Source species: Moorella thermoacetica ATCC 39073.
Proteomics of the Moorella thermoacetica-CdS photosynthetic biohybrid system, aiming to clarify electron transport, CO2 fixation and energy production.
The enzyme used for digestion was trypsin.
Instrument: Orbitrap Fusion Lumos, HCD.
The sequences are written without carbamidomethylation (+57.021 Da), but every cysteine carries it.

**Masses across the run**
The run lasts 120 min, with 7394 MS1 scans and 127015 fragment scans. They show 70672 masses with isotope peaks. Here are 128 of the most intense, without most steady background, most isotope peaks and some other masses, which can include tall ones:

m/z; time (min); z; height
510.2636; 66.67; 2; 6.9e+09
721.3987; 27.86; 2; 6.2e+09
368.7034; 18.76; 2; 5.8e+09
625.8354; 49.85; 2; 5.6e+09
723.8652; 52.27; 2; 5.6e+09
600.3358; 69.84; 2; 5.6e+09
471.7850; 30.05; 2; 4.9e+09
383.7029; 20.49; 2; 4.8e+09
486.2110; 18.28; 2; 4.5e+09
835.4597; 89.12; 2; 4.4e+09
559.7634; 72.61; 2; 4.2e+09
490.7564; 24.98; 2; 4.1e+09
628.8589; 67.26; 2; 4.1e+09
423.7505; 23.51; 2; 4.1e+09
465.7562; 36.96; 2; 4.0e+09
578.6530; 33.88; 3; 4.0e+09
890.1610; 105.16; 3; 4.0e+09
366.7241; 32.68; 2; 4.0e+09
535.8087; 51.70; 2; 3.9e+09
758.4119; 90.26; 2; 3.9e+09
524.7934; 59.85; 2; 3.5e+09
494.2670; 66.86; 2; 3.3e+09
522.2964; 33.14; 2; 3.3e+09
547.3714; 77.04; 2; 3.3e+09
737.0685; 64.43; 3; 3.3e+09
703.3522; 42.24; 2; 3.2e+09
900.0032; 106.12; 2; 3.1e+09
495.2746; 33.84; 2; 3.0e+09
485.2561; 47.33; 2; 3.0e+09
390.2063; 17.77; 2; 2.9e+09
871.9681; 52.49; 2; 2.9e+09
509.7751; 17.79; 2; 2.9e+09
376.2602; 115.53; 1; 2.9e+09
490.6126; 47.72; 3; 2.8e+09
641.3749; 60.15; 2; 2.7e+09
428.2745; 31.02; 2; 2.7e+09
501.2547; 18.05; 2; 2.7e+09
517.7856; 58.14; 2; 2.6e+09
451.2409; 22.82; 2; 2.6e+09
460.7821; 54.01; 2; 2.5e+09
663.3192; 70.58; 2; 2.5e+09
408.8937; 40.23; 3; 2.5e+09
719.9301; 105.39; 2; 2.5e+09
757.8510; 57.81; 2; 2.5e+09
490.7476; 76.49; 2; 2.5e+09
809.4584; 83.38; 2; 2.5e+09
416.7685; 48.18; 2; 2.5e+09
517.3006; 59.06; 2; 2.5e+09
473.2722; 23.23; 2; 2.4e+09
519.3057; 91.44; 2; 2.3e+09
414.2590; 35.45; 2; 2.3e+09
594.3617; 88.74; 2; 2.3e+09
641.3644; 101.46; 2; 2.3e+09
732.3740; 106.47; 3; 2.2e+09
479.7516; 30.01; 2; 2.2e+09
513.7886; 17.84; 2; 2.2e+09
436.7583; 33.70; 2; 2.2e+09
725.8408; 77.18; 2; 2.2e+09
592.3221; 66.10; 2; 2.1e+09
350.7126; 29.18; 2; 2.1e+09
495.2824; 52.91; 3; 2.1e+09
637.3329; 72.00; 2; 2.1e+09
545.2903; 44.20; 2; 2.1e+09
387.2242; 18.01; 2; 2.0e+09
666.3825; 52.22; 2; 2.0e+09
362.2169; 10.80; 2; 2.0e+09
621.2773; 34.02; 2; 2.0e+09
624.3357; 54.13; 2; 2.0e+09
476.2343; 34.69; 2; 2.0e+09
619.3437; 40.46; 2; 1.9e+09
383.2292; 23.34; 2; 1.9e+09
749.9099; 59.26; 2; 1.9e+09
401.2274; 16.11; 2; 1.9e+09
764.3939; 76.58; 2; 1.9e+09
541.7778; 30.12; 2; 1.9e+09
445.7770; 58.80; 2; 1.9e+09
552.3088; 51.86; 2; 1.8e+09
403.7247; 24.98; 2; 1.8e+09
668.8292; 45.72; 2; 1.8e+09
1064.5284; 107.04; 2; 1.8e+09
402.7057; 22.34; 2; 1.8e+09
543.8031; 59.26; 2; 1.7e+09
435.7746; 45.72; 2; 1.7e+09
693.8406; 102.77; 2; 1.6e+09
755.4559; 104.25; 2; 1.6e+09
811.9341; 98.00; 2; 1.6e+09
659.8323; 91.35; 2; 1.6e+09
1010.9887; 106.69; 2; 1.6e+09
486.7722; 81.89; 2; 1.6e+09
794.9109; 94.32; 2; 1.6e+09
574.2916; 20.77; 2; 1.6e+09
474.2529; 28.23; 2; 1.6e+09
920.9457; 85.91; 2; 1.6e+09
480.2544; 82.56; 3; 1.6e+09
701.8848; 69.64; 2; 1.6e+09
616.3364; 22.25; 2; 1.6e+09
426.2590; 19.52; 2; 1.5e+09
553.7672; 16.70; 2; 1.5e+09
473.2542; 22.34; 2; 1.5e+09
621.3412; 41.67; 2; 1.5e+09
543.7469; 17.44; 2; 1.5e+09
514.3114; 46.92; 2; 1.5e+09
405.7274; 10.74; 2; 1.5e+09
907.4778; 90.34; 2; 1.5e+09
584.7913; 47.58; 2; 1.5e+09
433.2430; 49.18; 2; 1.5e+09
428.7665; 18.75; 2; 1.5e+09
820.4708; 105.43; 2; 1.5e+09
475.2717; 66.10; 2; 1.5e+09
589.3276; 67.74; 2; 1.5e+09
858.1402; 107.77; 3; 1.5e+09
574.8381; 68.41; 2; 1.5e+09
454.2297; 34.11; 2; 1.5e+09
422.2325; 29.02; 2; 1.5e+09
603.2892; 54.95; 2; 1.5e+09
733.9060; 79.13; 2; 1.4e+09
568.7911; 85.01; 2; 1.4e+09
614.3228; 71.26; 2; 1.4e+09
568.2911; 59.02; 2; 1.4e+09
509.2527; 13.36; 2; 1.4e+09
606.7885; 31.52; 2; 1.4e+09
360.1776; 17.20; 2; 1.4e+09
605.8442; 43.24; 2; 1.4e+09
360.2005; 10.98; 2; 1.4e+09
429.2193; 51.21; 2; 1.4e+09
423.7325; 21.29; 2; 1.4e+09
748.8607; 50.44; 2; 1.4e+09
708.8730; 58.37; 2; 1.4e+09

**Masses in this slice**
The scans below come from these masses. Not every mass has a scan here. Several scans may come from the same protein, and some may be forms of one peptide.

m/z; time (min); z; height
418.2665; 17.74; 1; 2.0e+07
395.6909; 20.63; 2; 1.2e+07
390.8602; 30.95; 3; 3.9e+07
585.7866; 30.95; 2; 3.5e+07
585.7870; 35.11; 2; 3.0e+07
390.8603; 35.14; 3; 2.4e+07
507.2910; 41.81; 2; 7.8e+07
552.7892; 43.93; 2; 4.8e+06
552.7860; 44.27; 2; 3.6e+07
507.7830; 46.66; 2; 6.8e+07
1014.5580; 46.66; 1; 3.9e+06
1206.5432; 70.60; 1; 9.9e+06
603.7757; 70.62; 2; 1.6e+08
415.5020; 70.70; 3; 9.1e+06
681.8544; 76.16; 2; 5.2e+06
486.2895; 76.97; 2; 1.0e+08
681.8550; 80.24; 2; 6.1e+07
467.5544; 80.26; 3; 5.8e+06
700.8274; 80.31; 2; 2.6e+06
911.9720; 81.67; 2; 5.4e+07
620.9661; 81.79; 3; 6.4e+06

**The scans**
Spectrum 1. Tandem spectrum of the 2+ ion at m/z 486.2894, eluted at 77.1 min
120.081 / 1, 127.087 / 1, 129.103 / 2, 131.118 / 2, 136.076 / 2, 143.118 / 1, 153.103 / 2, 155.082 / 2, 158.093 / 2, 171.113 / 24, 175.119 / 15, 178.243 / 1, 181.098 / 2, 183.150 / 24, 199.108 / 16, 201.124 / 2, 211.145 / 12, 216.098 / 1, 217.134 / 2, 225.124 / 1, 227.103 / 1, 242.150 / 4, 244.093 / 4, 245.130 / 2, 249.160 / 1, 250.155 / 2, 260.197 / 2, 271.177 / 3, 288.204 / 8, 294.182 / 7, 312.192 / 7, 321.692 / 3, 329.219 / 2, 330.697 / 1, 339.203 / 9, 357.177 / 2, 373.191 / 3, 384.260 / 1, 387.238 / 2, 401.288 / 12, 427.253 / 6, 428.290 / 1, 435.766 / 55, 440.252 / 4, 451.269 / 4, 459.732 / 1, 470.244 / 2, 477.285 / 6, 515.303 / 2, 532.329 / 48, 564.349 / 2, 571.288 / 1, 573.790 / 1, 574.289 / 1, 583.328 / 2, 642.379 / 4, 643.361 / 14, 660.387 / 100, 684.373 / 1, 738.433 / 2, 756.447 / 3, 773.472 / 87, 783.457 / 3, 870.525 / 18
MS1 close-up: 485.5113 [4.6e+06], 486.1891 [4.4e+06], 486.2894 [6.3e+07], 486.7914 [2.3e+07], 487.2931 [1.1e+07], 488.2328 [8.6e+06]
Candidate: TPLQMLLR [99%]
From: Acetyl-CoA carboxylase, biotin carboxyl carrier protein (Moth_1525, Q2RIA5)
Identified fragments:
158.09 y1-NH3+
171.11 a2+
175.12 y1+
181.10 b2-H2O+
183.15 int. PL-CO
199.11 b2+
211.15 int. PL
242.15 int. LQ
245.13 int. ML
271.18 y2-NH3+
288.20 y2+
294.18 b3-H2O+
312.19 b3+
330.70 y5++
339.20 int. PLQ
373.19 int. LQM
384.26 y3-NH3+
387.24 y6++
401.29 y3+
427.25 y7-NH3++
435.77 y7++
440.25 b4+
470.24 int. PLQM
477.29 precursor-H2O++
515.30 y4-NH3+
532.33 y4+
571.29 b5+
583.33 int. PLQML
643.36 y5-NH3+
660.39 y5+
684.37 b6+
756.45 y6-NH3+
773.47 y6+
870.53 y7+

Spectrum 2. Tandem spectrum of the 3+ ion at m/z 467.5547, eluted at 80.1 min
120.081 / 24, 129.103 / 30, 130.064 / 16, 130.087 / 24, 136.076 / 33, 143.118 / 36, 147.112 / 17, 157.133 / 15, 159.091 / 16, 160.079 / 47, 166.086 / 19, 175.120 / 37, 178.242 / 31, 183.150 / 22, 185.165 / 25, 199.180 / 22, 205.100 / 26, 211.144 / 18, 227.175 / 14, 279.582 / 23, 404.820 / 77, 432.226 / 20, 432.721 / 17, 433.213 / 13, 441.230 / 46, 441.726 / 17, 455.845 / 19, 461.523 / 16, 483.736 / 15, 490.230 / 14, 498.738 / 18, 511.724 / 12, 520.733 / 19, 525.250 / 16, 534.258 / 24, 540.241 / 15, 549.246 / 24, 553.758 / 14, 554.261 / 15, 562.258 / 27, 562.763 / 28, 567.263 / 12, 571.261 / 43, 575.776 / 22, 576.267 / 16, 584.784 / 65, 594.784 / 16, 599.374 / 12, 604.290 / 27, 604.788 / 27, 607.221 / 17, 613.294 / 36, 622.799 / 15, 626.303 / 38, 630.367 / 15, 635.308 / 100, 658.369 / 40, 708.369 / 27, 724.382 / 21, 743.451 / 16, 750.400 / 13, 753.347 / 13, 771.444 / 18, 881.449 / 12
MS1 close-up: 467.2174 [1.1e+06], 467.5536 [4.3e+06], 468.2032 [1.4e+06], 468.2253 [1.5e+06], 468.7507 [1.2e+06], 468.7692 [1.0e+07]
Candidate: MTTADMLPIIEK and a calcium ion in place of two protons (+37.947 Da), position not fixed by the fragments [90%]
From: Acetyl-CoA carboxylase, biotin carboxyl carrier protein (Moth_1525, Q2RIA5)
Identified fragments:
129.10 y1-H2O+
130.09 y1-NH3+
147.11 y1+
205.10 a2+
432.23 y7-H2O++
441.23 y7++
490.23 y8-NH3++
498.74 y8++
525.25 y9-H2O++
534.26 y9++
575.78 y10-H2O++
576.27 y10-NH3++
584.78 y10++
626.30 y11-H2O++
635.31 y11++
750.40 y6+
881.45 y7+

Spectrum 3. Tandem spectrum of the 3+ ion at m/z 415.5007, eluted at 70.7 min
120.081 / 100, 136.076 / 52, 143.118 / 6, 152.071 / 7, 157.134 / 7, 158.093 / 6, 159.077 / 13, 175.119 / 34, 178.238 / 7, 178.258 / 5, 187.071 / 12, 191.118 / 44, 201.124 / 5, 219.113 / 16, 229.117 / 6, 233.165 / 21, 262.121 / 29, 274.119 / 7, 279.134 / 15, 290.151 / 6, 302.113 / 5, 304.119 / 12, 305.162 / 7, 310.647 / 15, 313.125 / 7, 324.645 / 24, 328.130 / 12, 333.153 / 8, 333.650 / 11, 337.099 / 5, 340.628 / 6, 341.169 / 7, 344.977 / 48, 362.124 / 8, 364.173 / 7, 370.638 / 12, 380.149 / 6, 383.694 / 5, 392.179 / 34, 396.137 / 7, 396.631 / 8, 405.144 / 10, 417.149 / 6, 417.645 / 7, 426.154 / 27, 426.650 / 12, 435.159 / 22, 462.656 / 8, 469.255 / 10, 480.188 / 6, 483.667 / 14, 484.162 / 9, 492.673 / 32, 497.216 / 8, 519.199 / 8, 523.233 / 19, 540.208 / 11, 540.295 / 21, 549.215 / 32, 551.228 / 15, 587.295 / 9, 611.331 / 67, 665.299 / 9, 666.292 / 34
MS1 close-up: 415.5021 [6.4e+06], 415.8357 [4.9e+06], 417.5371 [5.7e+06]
Candidate: FLDEDPWER with a calcium ion in place of two protons (+37.947 Da); the site is not settled [90%]
From: Acetyl-CoA carboxylase, biotin carboxyl carrier protein (Moth_1525, Q2RIA5)
Identified fragments:
120.08 immonium F
158.09 y1-NH3+
175.12 y1+
233.17 a2+
362.12 y5-NH3++
370.64 y5++
426.15 y6-H2O++
426.65 y6-NH3++
435.16 y6++
483.67 y7-H2O++
484.16 y7-NH3++
492.67 y7++
540.21 y8-H2O++
549.22 y8++
587.30 y4+

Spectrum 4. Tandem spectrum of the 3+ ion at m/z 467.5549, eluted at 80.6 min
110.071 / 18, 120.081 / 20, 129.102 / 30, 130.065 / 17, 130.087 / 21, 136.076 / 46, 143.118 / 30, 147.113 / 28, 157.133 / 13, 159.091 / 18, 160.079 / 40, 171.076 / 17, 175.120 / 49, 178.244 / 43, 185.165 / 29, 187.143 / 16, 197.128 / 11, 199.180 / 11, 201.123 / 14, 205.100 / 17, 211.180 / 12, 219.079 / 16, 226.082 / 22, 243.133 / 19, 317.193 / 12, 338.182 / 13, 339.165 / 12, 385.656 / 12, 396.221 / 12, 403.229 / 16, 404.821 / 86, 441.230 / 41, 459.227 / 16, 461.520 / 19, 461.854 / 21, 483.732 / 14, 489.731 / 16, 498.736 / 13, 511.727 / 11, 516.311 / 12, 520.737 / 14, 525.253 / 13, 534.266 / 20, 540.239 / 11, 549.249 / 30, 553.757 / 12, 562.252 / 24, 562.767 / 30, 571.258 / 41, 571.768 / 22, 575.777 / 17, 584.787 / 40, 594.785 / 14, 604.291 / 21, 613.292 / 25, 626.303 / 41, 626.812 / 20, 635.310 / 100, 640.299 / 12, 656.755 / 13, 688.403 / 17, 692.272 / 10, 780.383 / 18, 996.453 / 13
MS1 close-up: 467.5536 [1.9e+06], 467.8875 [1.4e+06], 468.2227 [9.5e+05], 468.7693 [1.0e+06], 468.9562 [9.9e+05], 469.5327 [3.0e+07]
The same precursor as scan 2 and at about the same time. Recurring here: scan 2's y1+, y7++, y9++, y10++ and y11++.
Candidate: MTTADMLPIIEK, carrying a calcium ion in place of two protons (+37.947 Da) at an undetermined site [90%]
From: Acetyl-CoA carboxylase, biotin carboxyl carrier protein (Moth_1525, Q2RIA5)
Identified fragments:
129.10 y1-H2O+
130.09 y1-NH3+
147.11 y1+
205.10 a2+
441.23 y7++
525.25 y9-H2O++
534.27 y9++
575.78 y10-H2O++
584.79 y10++
626.30 y11-H2O++
635.31 y11++

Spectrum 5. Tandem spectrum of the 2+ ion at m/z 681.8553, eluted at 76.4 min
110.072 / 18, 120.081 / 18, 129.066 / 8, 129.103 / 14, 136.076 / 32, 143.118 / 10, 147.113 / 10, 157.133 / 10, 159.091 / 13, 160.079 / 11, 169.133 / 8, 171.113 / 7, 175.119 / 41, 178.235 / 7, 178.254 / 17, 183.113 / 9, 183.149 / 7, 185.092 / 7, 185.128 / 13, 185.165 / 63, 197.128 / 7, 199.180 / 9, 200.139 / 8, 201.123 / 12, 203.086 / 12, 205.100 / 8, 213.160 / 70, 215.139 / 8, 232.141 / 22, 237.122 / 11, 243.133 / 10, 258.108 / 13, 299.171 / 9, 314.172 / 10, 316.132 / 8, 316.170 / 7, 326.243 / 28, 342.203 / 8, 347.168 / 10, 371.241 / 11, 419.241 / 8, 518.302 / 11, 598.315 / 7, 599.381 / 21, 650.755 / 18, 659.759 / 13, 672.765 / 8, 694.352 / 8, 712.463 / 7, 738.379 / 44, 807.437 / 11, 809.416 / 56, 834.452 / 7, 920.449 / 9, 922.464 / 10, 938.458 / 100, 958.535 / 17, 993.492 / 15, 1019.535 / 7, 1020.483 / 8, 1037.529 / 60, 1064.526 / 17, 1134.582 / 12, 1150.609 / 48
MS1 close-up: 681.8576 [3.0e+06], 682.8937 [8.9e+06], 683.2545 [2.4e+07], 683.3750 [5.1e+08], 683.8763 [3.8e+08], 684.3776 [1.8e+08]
Candidate: MTTADMLPIIEK [90%]
From: Acetyl-CoA carboxylase, biotin carboxyl carrier protein (Moth_1525, Q2RIA5)
Identified fragments:
129.10 y1-H2O+
147.11 y1+
205.10 a2+
316.13 b3-H2O+
599.38 y5+
712.46 y6+
958.54 y8+
Likely interfering peptide: VLLVEAGYTLER, charge 2, m/z 681.89; its peaks: y1+ 175.12, b2+ 213.16, b3+ 326.24, y6+ 738.38, y7+ 809.42, y8+ 938.46, y9+ 1037.53, y10+ 1150.61

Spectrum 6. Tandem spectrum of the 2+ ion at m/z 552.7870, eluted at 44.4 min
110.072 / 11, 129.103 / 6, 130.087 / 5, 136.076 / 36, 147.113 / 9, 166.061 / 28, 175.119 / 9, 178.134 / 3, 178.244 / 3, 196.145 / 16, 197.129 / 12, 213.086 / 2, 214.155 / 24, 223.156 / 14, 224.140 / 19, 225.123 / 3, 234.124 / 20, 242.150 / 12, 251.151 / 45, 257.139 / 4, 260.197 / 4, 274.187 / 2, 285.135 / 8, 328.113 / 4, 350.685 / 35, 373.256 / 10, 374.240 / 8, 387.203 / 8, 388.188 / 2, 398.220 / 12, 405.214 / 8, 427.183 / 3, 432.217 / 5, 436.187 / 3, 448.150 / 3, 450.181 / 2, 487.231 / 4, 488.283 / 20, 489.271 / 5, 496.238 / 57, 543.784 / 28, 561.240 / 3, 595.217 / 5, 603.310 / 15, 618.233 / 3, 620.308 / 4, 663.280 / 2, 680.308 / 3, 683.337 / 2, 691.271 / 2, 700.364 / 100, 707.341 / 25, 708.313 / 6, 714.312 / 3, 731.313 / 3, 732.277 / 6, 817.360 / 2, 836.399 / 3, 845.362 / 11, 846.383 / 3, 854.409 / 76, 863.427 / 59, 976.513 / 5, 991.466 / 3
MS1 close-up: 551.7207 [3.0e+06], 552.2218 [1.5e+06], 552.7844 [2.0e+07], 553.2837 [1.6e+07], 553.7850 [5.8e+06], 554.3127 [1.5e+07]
Candidate: QLYPDDVVR [99%]
From: Acetyl-CoA carboxylase, biotin carboxyl carrier protein (Moth_1525, Q2RIA5)
Identified fragments:
136.08 immonium Y
175.12 y1+
213.09 int. PD
214.16 a2+
224.14 b2-H2O+
225.12 b2-NH3+
242.15 b2+
274.19 y2+
328.11 int. PDD
350.69 y6++
373.26 y3+
387.20 b3-H2O+
388.19 b3-NH3+
405.21 b3+
427.18 int. PDDV
432.22 y7++
488.28 y4+
543.78 precursor-H2O++
603.31 y5+
683.34 y6-NH3+
700.36 y6+
714.31 b6-H2O+
863.43 y7+
976.51 y8+

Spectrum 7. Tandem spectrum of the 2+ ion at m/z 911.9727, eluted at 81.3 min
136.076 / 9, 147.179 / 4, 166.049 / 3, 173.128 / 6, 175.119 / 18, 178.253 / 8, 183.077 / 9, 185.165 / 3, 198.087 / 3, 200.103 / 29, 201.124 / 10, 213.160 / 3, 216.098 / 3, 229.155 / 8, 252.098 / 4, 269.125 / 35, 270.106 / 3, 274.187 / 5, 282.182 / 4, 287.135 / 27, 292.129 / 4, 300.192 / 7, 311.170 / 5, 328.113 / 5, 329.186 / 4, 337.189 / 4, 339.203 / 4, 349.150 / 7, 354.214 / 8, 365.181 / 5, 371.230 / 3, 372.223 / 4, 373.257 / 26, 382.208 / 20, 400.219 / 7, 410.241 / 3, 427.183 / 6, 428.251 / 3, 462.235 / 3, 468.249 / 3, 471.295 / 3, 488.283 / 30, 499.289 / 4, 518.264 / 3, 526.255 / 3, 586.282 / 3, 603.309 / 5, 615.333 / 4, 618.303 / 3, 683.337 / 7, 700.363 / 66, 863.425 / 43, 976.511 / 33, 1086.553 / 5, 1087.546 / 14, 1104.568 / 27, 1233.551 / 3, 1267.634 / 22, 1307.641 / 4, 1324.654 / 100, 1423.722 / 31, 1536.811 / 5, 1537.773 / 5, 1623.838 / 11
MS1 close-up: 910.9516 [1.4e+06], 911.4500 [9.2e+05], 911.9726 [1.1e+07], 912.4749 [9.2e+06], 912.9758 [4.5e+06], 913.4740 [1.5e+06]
Against scan 6, this peptide measures about 718.37 Da heavier. Recurring here: scan 6's y1+, y2+, y3+, y4+, y5+, y6+, y7+ and y8+.
Candidate: AQSLVGYQLYPDDVVR [99%]
From: Acetyl-CoA carboxylase, biotin carboxyl carrier protein (Moth_1525, Q2RIA5)
Identified fragments:
136.08 immonium Y
173.13 int. SL-CO
175.12 y1+
183.08 b2-NH3+
185.17 int. LV-CO
198.09 int. QS-H2O
200.10 b2+
201.12 int. SL
213.16 int. LV
216.10 int. QS
269.13 b3-H2O+
270.11 b3-NH3+
274.19 y2+
282.18 int. SLV-H2O
287.14 b3+
292.13 int. YQ
300.19 int. SLV
328.11 int. PDD
349.15 int. GYQ
372.22 a4+
373.26 y3+
382.21 b4-H2O+
400.22 b4+
427.18 int. PDDV
428.25 int. QSLV
462.24 int. GYQL
471.30 a5+
488.28 y4+
499.29 b5+
526.26 int. PDDVV
586.28 y5-NH3+
603.31 y5+
683.34 y6-NH3+
700.36 y6+
863.43 y7+
976.51 y8+
1086.55 y9-H2O+
1087.55 y9-NH3+
1104.57 y9+
1267.63 y10+
1324.65 y11+
1423.72 y12+
1536.81 y13+
1623.84 y14+

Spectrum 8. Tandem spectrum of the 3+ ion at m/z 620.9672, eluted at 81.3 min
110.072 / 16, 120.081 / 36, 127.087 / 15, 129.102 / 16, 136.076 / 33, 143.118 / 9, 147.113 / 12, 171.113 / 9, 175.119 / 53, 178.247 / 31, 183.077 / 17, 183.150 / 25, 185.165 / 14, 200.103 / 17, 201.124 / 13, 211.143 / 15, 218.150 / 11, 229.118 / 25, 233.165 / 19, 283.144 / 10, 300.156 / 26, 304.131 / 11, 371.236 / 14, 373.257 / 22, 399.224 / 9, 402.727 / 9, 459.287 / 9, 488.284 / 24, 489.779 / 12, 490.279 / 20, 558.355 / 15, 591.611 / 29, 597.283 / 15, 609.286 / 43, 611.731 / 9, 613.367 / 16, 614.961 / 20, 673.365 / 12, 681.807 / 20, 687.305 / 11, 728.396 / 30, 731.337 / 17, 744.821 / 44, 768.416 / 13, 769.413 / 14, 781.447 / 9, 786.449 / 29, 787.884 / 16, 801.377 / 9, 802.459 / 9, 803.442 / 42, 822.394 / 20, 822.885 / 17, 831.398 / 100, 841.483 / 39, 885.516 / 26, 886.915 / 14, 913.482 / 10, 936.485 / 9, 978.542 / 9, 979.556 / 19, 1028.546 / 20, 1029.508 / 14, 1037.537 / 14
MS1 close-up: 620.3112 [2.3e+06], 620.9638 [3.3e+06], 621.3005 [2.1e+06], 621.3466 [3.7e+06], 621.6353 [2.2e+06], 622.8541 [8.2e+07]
Candidate: AQSLVGYQLYPDDVVR and a calcium ion in place of two protons (+37.947 Da), position not fixed by the fragments [40%]
From: Acetyl-CoA carboxylase, biotin carboxyl carrier protein (Moth_1525, Q2RIA5), if the peptide is right
Identified fragments:
136.08 immonium Y
175.12 y1+
183.08 b2-NH3+
200.10 b2+
373.26 y3+
488.28 y4+
597.28 y15+++
614.96 precursor-H2O+++
681.81 y11++
731.34 y12++
787.88 y13++
822.39 y14-H2O++
822.89 y14-NH3++
831.40 y14++
886.92 y15-NH3++

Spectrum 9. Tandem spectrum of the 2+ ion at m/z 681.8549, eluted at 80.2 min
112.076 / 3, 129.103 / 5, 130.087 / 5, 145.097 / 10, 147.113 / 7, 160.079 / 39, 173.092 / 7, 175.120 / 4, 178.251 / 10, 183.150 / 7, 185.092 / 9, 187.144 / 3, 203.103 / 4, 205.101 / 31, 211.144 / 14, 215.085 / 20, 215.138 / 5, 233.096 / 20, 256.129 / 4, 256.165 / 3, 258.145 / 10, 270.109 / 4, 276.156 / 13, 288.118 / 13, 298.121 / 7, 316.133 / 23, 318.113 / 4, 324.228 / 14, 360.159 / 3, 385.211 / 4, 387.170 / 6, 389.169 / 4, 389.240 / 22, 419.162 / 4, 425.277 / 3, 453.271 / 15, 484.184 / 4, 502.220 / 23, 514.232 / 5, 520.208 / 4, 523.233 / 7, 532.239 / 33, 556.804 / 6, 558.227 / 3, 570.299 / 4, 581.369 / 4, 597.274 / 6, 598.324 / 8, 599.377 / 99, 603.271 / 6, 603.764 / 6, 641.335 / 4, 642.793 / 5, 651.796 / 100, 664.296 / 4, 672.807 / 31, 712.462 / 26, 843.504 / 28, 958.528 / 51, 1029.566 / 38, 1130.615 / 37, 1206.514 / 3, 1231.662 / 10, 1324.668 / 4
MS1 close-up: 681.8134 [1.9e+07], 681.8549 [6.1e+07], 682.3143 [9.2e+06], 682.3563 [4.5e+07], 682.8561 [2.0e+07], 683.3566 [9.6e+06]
The same precursor as scan 5, but 4 min later. The peaks in common include scan 5's y1+, y5+, y6+ and y8+.
Candidate: MTTADMLPIIEK [99%]
From: Acetyl-CoA carboxylase, biotin carboxyl carrier protein (Moth_1525, Q2RIA5)
Identified fragments:
129.10 y1-H2O+
130.09 y1-NH3+
145.10 int. TA-CO
147.11 y1+
173.09 int. TA
183.15 int. LP-CO
185.09 int. TT-H2O
203.10 int. TT
205.10 a2+
211.14 int. LP
215.09 b2-H2O+
233.10 b2+
258.15 y2-H2O+
270.11 int. TAD-H2O
276.16 y2+
288.12 int. TAD
316.13 b3-H2O+
318.11 int. ADM
324.23 int. LPI
360.16 int. DML
387.17 b4-H2O+
389.17 int. TTAD
389.24 y3+
419.16 int. TADM
453.27 int. PIIE
520.21 b5+
556.80 y10-H2O++
581.37 y5-H2O+
599.38 y5+
712.46 y6+
843.50 y7+
958.53 y8+
1029.57 y9+
1130.62 y10+
1231.66 y11+

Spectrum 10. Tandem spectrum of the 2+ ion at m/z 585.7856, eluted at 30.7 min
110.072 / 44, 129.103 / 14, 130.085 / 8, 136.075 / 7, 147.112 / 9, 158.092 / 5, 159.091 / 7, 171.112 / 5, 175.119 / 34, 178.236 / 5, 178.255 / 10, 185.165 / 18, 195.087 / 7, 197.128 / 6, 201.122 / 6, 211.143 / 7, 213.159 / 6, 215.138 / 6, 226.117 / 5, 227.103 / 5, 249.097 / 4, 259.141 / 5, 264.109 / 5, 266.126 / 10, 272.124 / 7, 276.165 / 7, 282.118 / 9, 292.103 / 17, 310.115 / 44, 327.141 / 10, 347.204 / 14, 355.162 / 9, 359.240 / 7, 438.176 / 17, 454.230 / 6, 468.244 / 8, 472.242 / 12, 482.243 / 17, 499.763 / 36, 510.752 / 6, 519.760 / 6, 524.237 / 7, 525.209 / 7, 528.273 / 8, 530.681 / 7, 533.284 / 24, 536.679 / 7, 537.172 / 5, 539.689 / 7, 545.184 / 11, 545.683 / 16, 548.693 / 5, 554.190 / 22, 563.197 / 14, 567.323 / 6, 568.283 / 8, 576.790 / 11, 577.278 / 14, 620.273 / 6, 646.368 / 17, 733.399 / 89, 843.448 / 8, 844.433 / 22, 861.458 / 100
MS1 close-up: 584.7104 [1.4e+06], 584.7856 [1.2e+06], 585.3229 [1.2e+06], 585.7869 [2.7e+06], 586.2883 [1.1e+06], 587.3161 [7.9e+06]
Candidate: DGHQSLWATR [99%]
From: Acetyl-CoA carboxylase, biotin carboxyl carrier protein (Moth_1525, Q2RIA5)
Identified fragments:
110.07 immonium H
158.09 y1-NH3+
159.09 immonium W
175.12 y1+
195.09 int. GH
201.12 int. SL
259.14 y2-NH3+
266.13 int. HQ
276.17 y2+
282.12 a3+
292.10 b3-H2O+
310.12 b3+
347.20 y3+
438.18 b4+
499.76 y8++
519.76 y9-NH3++
525.21 b5+
528.27 y9++
533.28 y4+
577.28 precursor-NH3++
620.27 b6-H2O+
646.37 y5+
733.40 y6+
843.45 y7-H2O+
844.43 y7-NH3+
861.46 y7+

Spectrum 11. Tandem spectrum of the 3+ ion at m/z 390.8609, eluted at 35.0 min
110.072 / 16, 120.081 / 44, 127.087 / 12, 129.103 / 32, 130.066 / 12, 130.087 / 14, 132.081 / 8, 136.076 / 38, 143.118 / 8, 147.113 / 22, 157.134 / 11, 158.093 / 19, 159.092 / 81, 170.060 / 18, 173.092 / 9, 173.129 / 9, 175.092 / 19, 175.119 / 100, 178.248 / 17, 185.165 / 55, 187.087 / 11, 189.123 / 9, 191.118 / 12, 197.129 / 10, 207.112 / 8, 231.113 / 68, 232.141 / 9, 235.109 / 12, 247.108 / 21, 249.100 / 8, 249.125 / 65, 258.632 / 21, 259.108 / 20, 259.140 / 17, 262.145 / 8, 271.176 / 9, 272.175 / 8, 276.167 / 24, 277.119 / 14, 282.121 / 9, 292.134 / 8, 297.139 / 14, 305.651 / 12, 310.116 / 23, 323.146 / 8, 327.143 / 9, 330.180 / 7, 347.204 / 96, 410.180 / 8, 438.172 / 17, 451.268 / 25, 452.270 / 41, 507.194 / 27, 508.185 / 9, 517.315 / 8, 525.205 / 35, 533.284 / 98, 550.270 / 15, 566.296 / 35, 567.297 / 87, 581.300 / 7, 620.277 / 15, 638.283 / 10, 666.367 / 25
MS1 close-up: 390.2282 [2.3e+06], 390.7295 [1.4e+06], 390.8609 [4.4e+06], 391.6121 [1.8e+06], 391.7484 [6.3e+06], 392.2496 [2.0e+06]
Same neutral mass as scan 10, in a different charge state, but 4 min later. The peaks in common include scan 10's b3+, b4+, b5+, y1+, y2+, y3+ and y4+.
Candidate: DGHQSLWATR [99%]
From: Acetyl-CoA carboxylase, biotin carboxyl carrier protein (Moth_1525, Q2RIA5)
Identified fragments:
110.07 immonium H
158.09 y1-NH3+
159.09 immonium W
173.09 int. AT
175.12 y1+
258.63 y4-NH3++
259.14 y2-NH3+
276.17 y2+
282.12 a3+
310.12 b3+
323.15 int. GHQ
330.18 y3-NH3+
347.20 y3+
410.18 a4+
438.17 b4+
507.19 b5-H2O+
508.19 b5-NH3+
525.21 b5+
533.28 y4+
620.28 b6-H2O+
638.28 b6+

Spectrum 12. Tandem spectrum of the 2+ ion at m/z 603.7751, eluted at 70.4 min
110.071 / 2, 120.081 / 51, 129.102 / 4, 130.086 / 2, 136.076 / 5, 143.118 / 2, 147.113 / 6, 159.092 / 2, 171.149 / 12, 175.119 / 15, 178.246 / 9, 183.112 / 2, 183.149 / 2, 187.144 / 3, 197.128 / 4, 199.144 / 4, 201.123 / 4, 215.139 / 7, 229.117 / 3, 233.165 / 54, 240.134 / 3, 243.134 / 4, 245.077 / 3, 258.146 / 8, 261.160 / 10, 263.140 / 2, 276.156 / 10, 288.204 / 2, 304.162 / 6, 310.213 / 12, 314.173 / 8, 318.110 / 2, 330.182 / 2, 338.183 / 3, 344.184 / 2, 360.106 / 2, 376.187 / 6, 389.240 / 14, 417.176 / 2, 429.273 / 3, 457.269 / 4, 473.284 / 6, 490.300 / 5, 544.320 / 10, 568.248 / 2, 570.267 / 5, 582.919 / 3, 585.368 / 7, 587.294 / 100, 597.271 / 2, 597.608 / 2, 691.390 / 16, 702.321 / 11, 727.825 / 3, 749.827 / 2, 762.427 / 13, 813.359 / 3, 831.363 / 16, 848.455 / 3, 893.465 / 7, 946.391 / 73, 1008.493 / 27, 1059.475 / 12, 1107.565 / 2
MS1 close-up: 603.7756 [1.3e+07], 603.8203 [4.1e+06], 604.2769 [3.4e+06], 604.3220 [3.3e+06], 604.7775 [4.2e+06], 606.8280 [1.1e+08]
Candidate: FLDEDPWER [99%]
From: Acetyl-CoA carboxylase, biotin carboxyl carrier protein (Moth_1525, Q2RIA5)
Identified fragments:
120.08 immonium F
159.09 immonium W
175.12 y1+
201.12 int. LD-CO
229.12 int. LD
233.17 a2+
245.08 int. DE
261.16 b2+
304.16 y2+
360.11 int. DED
376.19 b3+
570.27 y4-NH3+
587.29 y4+
702.32 y5+
813.36 y6-H2O+
831.36 y6+
946.39 y7+
1059.48 y8+
Likely interfering peptide: VVDMAFAGGLAR, charge 2, m/z 603.82; its peaks: b2+ 199.14, b3+ 314.17, y5+ 473.28, y6+ 544.32, y7+ 691.39, y8+ 762.43, y9+ 893.47, y10+ 1008.49, y11+ 1107.57

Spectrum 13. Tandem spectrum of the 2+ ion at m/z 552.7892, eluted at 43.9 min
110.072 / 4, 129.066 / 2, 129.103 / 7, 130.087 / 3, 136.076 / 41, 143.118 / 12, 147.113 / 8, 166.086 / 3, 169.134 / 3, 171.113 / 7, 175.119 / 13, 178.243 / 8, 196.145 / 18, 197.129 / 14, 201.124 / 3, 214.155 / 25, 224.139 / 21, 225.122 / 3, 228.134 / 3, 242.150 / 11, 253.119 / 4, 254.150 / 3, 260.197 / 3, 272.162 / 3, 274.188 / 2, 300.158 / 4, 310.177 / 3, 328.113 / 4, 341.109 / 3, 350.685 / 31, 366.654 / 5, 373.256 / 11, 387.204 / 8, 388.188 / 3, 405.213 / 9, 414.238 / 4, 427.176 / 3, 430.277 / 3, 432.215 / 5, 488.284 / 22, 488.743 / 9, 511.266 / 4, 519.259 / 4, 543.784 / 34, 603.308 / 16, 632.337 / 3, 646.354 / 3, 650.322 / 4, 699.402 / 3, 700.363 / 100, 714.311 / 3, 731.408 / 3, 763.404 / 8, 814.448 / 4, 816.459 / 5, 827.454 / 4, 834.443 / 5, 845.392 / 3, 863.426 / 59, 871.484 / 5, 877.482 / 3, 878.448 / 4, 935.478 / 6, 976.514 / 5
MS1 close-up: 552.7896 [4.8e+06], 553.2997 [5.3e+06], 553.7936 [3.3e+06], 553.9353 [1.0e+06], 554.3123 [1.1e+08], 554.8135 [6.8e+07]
The same precursor as scan 6 and at about the same time. Recurring here: that scan's y3+, y4+, y5+, y6+, y6++, y7+, y7++ and y8+.
Candidate: QLYPDDVVR [99%]
From: Acetyl-CoA carboxylase, biotin carboxyl carrier protein (Moth_1525, Q2RIA5)
Identified fragments:
136.08 immonium Y
175.12 y1+
214.16 a2+
224.14 b2-H2O+
225.12 b2-NH3+
242.15 b2+
274.19 y2+
328.11 int. PDD
350.69 y6++
373.26 y3+
387.20 b3-H2O+
388.19 b3-NH3+
405.21 b3+
432.22 y7++
488.28 y4+
543.78 precursor-H2O++
603.31 y5+
700.36 y6+
714.31 b6-H2O+
863.43 y7+
976.51 y8+

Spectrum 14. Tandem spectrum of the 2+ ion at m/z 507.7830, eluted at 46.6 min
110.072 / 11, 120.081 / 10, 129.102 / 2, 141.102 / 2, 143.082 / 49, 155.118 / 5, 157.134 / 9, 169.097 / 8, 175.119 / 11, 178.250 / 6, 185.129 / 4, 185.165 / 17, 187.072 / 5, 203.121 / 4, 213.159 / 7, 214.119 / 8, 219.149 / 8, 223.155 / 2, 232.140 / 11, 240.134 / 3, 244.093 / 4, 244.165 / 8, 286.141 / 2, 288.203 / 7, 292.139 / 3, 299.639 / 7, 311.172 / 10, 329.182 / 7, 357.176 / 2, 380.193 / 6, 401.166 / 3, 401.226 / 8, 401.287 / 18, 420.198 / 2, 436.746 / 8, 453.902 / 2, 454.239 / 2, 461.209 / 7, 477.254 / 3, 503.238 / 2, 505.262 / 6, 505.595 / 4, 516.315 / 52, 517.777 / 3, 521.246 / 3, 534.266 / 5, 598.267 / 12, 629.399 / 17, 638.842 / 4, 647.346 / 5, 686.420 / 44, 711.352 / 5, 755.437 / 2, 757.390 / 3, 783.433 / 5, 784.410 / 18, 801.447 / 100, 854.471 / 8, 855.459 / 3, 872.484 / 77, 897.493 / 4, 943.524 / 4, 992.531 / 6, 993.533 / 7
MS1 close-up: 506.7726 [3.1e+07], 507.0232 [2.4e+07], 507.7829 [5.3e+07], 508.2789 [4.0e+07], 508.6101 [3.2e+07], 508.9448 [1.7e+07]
Candidate: AAAN(deam)GIDIIR [99%]
From: Acetyl-CoA carboxylase, biotin carboxyl carrier protein (Moth_1525, Q2RIA5)
Identified fragments:
143.08 b2+
175.12 y1+
187.07 int. AN(deam)
214.12 b3+
244.09 int. AN(deam)G
286.14 int. N(deam)GI
288.20 y2+
357.18 int. AN(deam)GI
401.17 int. N(deam)GID
401.23 y7++
401.29 y3+
436.75 y8++
516.32 y4+
629.40 y5+
686.42 y6+
783.43 y7-H2O+
801.45 y7+
854.47 y8-H2O+
855.46 y8-NH3+
872.48 y8+
943.52 y9+

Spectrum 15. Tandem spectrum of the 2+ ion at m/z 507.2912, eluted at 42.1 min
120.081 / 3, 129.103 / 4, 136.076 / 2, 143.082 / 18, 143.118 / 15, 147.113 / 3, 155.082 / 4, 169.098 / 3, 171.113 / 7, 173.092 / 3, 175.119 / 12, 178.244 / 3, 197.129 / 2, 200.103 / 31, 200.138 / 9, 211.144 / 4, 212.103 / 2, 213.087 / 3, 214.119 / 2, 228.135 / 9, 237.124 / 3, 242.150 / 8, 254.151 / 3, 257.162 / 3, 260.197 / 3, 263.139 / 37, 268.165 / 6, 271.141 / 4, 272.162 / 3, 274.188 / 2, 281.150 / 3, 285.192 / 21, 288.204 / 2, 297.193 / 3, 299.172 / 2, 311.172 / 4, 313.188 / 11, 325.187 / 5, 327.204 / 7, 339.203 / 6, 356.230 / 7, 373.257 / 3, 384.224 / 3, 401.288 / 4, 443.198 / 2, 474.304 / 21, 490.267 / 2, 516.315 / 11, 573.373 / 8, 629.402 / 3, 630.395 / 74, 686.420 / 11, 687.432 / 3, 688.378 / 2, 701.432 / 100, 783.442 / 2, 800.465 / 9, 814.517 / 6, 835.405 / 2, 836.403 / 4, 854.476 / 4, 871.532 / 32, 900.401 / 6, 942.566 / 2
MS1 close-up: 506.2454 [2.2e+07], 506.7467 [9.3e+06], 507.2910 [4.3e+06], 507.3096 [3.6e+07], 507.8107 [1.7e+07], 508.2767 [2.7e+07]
Against scan 14, the neutral mass is about 0.98 Da lighter. Shared peaks include scan 14's b2+, b3+, y1+, y2+, y3+, y4+, y5+ and y6+. Moved by the same mass: that scan's y7+ to 800.47.
Candidate: AAANGIDIIR [90%]
From: Acetyl-CoA carboxylase, biotin carboxyl carrier protein (Moth_1525, Q2RIA5)
Identified fragments:
143.08 b2+
175.12 y1+
214.12 b3+
288.20 y2+
401.29 y3+
516.32 y4+
629.40 y5+
686.42 y6+
783.44 y7-NH3+
800.47 y7+
854.48 y8-NH3+
Likely interfering peptide: AAGLAGVTVVR, charge 2, m/z 507.31; its peaks: b3+ 200.10, y2+ 274.19, b4+ 313.19, y3+ 373.26, b5+ 384.22, y4+ 474.30, y5+ 573.37, y6+ 630.40, y7+ 701.43, y8+ 814.52

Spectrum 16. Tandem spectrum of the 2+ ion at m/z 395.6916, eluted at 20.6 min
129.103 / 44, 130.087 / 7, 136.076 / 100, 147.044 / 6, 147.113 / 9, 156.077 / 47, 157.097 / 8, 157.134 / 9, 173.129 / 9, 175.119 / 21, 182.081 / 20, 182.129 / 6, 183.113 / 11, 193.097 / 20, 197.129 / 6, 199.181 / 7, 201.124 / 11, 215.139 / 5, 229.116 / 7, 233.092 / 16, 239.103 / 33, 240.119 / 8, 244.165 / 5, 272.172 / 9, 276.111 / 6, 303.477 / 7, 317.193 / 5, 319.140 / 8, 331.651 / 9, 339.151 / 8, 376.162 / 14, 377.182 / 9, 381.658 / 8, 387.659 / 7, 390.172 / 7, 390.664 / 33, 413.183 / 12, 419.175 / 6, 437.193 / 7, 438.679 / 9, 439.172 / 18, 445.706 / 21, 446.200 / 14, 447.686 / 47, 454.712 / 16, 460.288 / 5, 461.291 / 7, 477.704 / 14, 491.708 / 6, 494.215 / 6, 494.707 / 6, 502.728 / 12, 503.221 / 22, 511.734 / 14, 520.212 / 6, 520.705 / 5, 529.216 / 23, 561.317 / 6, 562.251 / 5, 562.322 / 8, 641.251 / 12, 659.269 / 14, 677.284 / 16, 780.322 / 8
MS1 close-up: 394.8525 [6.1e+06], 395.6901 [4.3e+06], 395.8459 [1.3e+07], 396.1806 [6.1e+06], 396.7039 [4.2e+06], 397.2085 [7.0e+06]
Candidate: IDSVGYH [95%]
From: Acetyl-CoA carboxylase, biotin carboxyl carrier protein (Moth_1525, Q2RIA5)
Identified fragments:
136.08 immonium Y
156.08 y1+
201.12 a2+
229.12 b2+
319.14 y2+
339.15 y6++
376.16 y3+
562.25 y5+
659.27 y6-H2O+
677.28 y6+

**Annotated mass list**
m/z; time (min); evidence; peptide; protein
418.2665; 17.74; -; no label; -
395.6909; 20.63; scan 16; IDSVGYH; Acetyl-CoA carboxylase, biotin carboxyl carrier protein (Q2RIA5)
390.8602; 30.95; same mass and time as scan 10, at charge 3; DGHQSLWATR; Acetyl-CoA carboxylase, biotin carboxyl carrier protein (Q2RIA5)
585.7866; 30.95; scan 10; DGHQSLWATR; Acetyl-CoA carboxylase, biotin carboxyl carrier protein (Q2RIA5)
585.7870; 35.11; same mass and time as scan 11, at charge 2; DGHQSLWATR; Acetyl-CoA carboxylase, biotin carboxyl carrier protein (Q2RIA5)
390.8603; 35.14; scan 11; DGHQSLWATR; Acetyl-CoA carboxylase, biotin carboxyl carrier protein (Q2RIA5)
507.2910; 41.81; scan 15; AAANGIDIIR; Acetyl-CoA carboxylase, biotin carboxyl carrier protein (Q2RIA5)
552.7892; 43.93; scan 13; QLYPDDVVR; Acetyl-CoA carboxylase, biotin carboxyl carrier protein (Q2RIA5)
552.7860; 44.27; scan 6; QLYPDDVVR; Acetyl-CoA carboxylase, biotin carboxyl carrier protein (Q2RIA5)
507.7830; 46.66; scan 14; AAAN(deam)GIDIIR; Acetyl-CoA carboxylase, biotin carboxyl carrier protein (Q2RIA5)
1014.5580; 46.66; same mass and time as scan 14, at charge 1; AAAN(deam)GIDIIR; Acetyl-CoA carboxylase, biotin carboxyl carrier protein (Q2RIA5)
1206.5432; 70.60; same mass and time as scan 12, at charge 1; FLDEDPWER; Acetyl-CoA carboxylase, biotin carboxyl carrier protein (Q2RIA5)
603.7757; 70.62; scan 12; FLDEDPWER; Acetyl-CoA carboxylase, biotin carboxyl carrier protein (Q2RIA5)
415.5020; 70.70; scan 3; FLDEDPWER plus a calcium ion in place of two protons (+37.947 Da), site not determined; Acetyl-CoA carboxylase, biotin carboxyl carrier protein (Q2RIA5)
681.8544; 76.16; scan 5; MTTADMLPIIEK; Acetyl-CoA carboxylase, biotin carboxyl carrier protein (Q2RIA5)
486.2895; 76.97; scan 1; TPLQMLLR; Acetyl-CoA carboxylase, biotin carboxyl carrier protein (Q2RIA5)
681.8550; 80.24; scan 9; MTTADMLPIIEK; Acetyl-CoA carboxylase, biotin carboxyl carrier protein (Q2RIA5)
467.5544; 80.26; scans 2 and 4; MTTADMLPIIEK and a calcium ion in place of two protons (+37.947 Da), position not fixed by the fragments; Acetyl-CoA carboxylase, biotin carboxyl carrier protein (Q2RIA5)
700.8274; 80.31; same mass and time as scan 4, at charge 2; MTTADMLPIIEK + a calcium ion in place of two protons (+37.947 Da) (site open); Acetyl-CoA carboxylase, biotin carboxyl carrier protein (Q2RIA5)
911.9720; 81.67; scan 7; AQSLVGYQLYPDDVVR; Acetyl-CoA carboxylase, biotin carboxyl carrier protein (Q2RIA5)
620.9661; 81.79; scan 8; AQSLVGYQLYPDDVVR + a calcium ion in place of two protons (+37.947 Da) (site open) (only a guess); Acetyl-CoA carboxylase, biotin carboxyl carrier protein (Q2RIA5), if the peptide is right

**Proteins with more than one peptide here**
- Scans 1, 2, 3, 4, 5, 6, 7, 9, 10, 11, 12, 13, 14, 15 and 16: 8 peptides of Acetyl-CoA carboxylase, biotin carboxyl carrier protein (Moth_1525, Q2RIA5). These scans cover residues 39-67, 83-91, 102-125 and 131-140 of its 643 residues. Scan 8 may belong here too.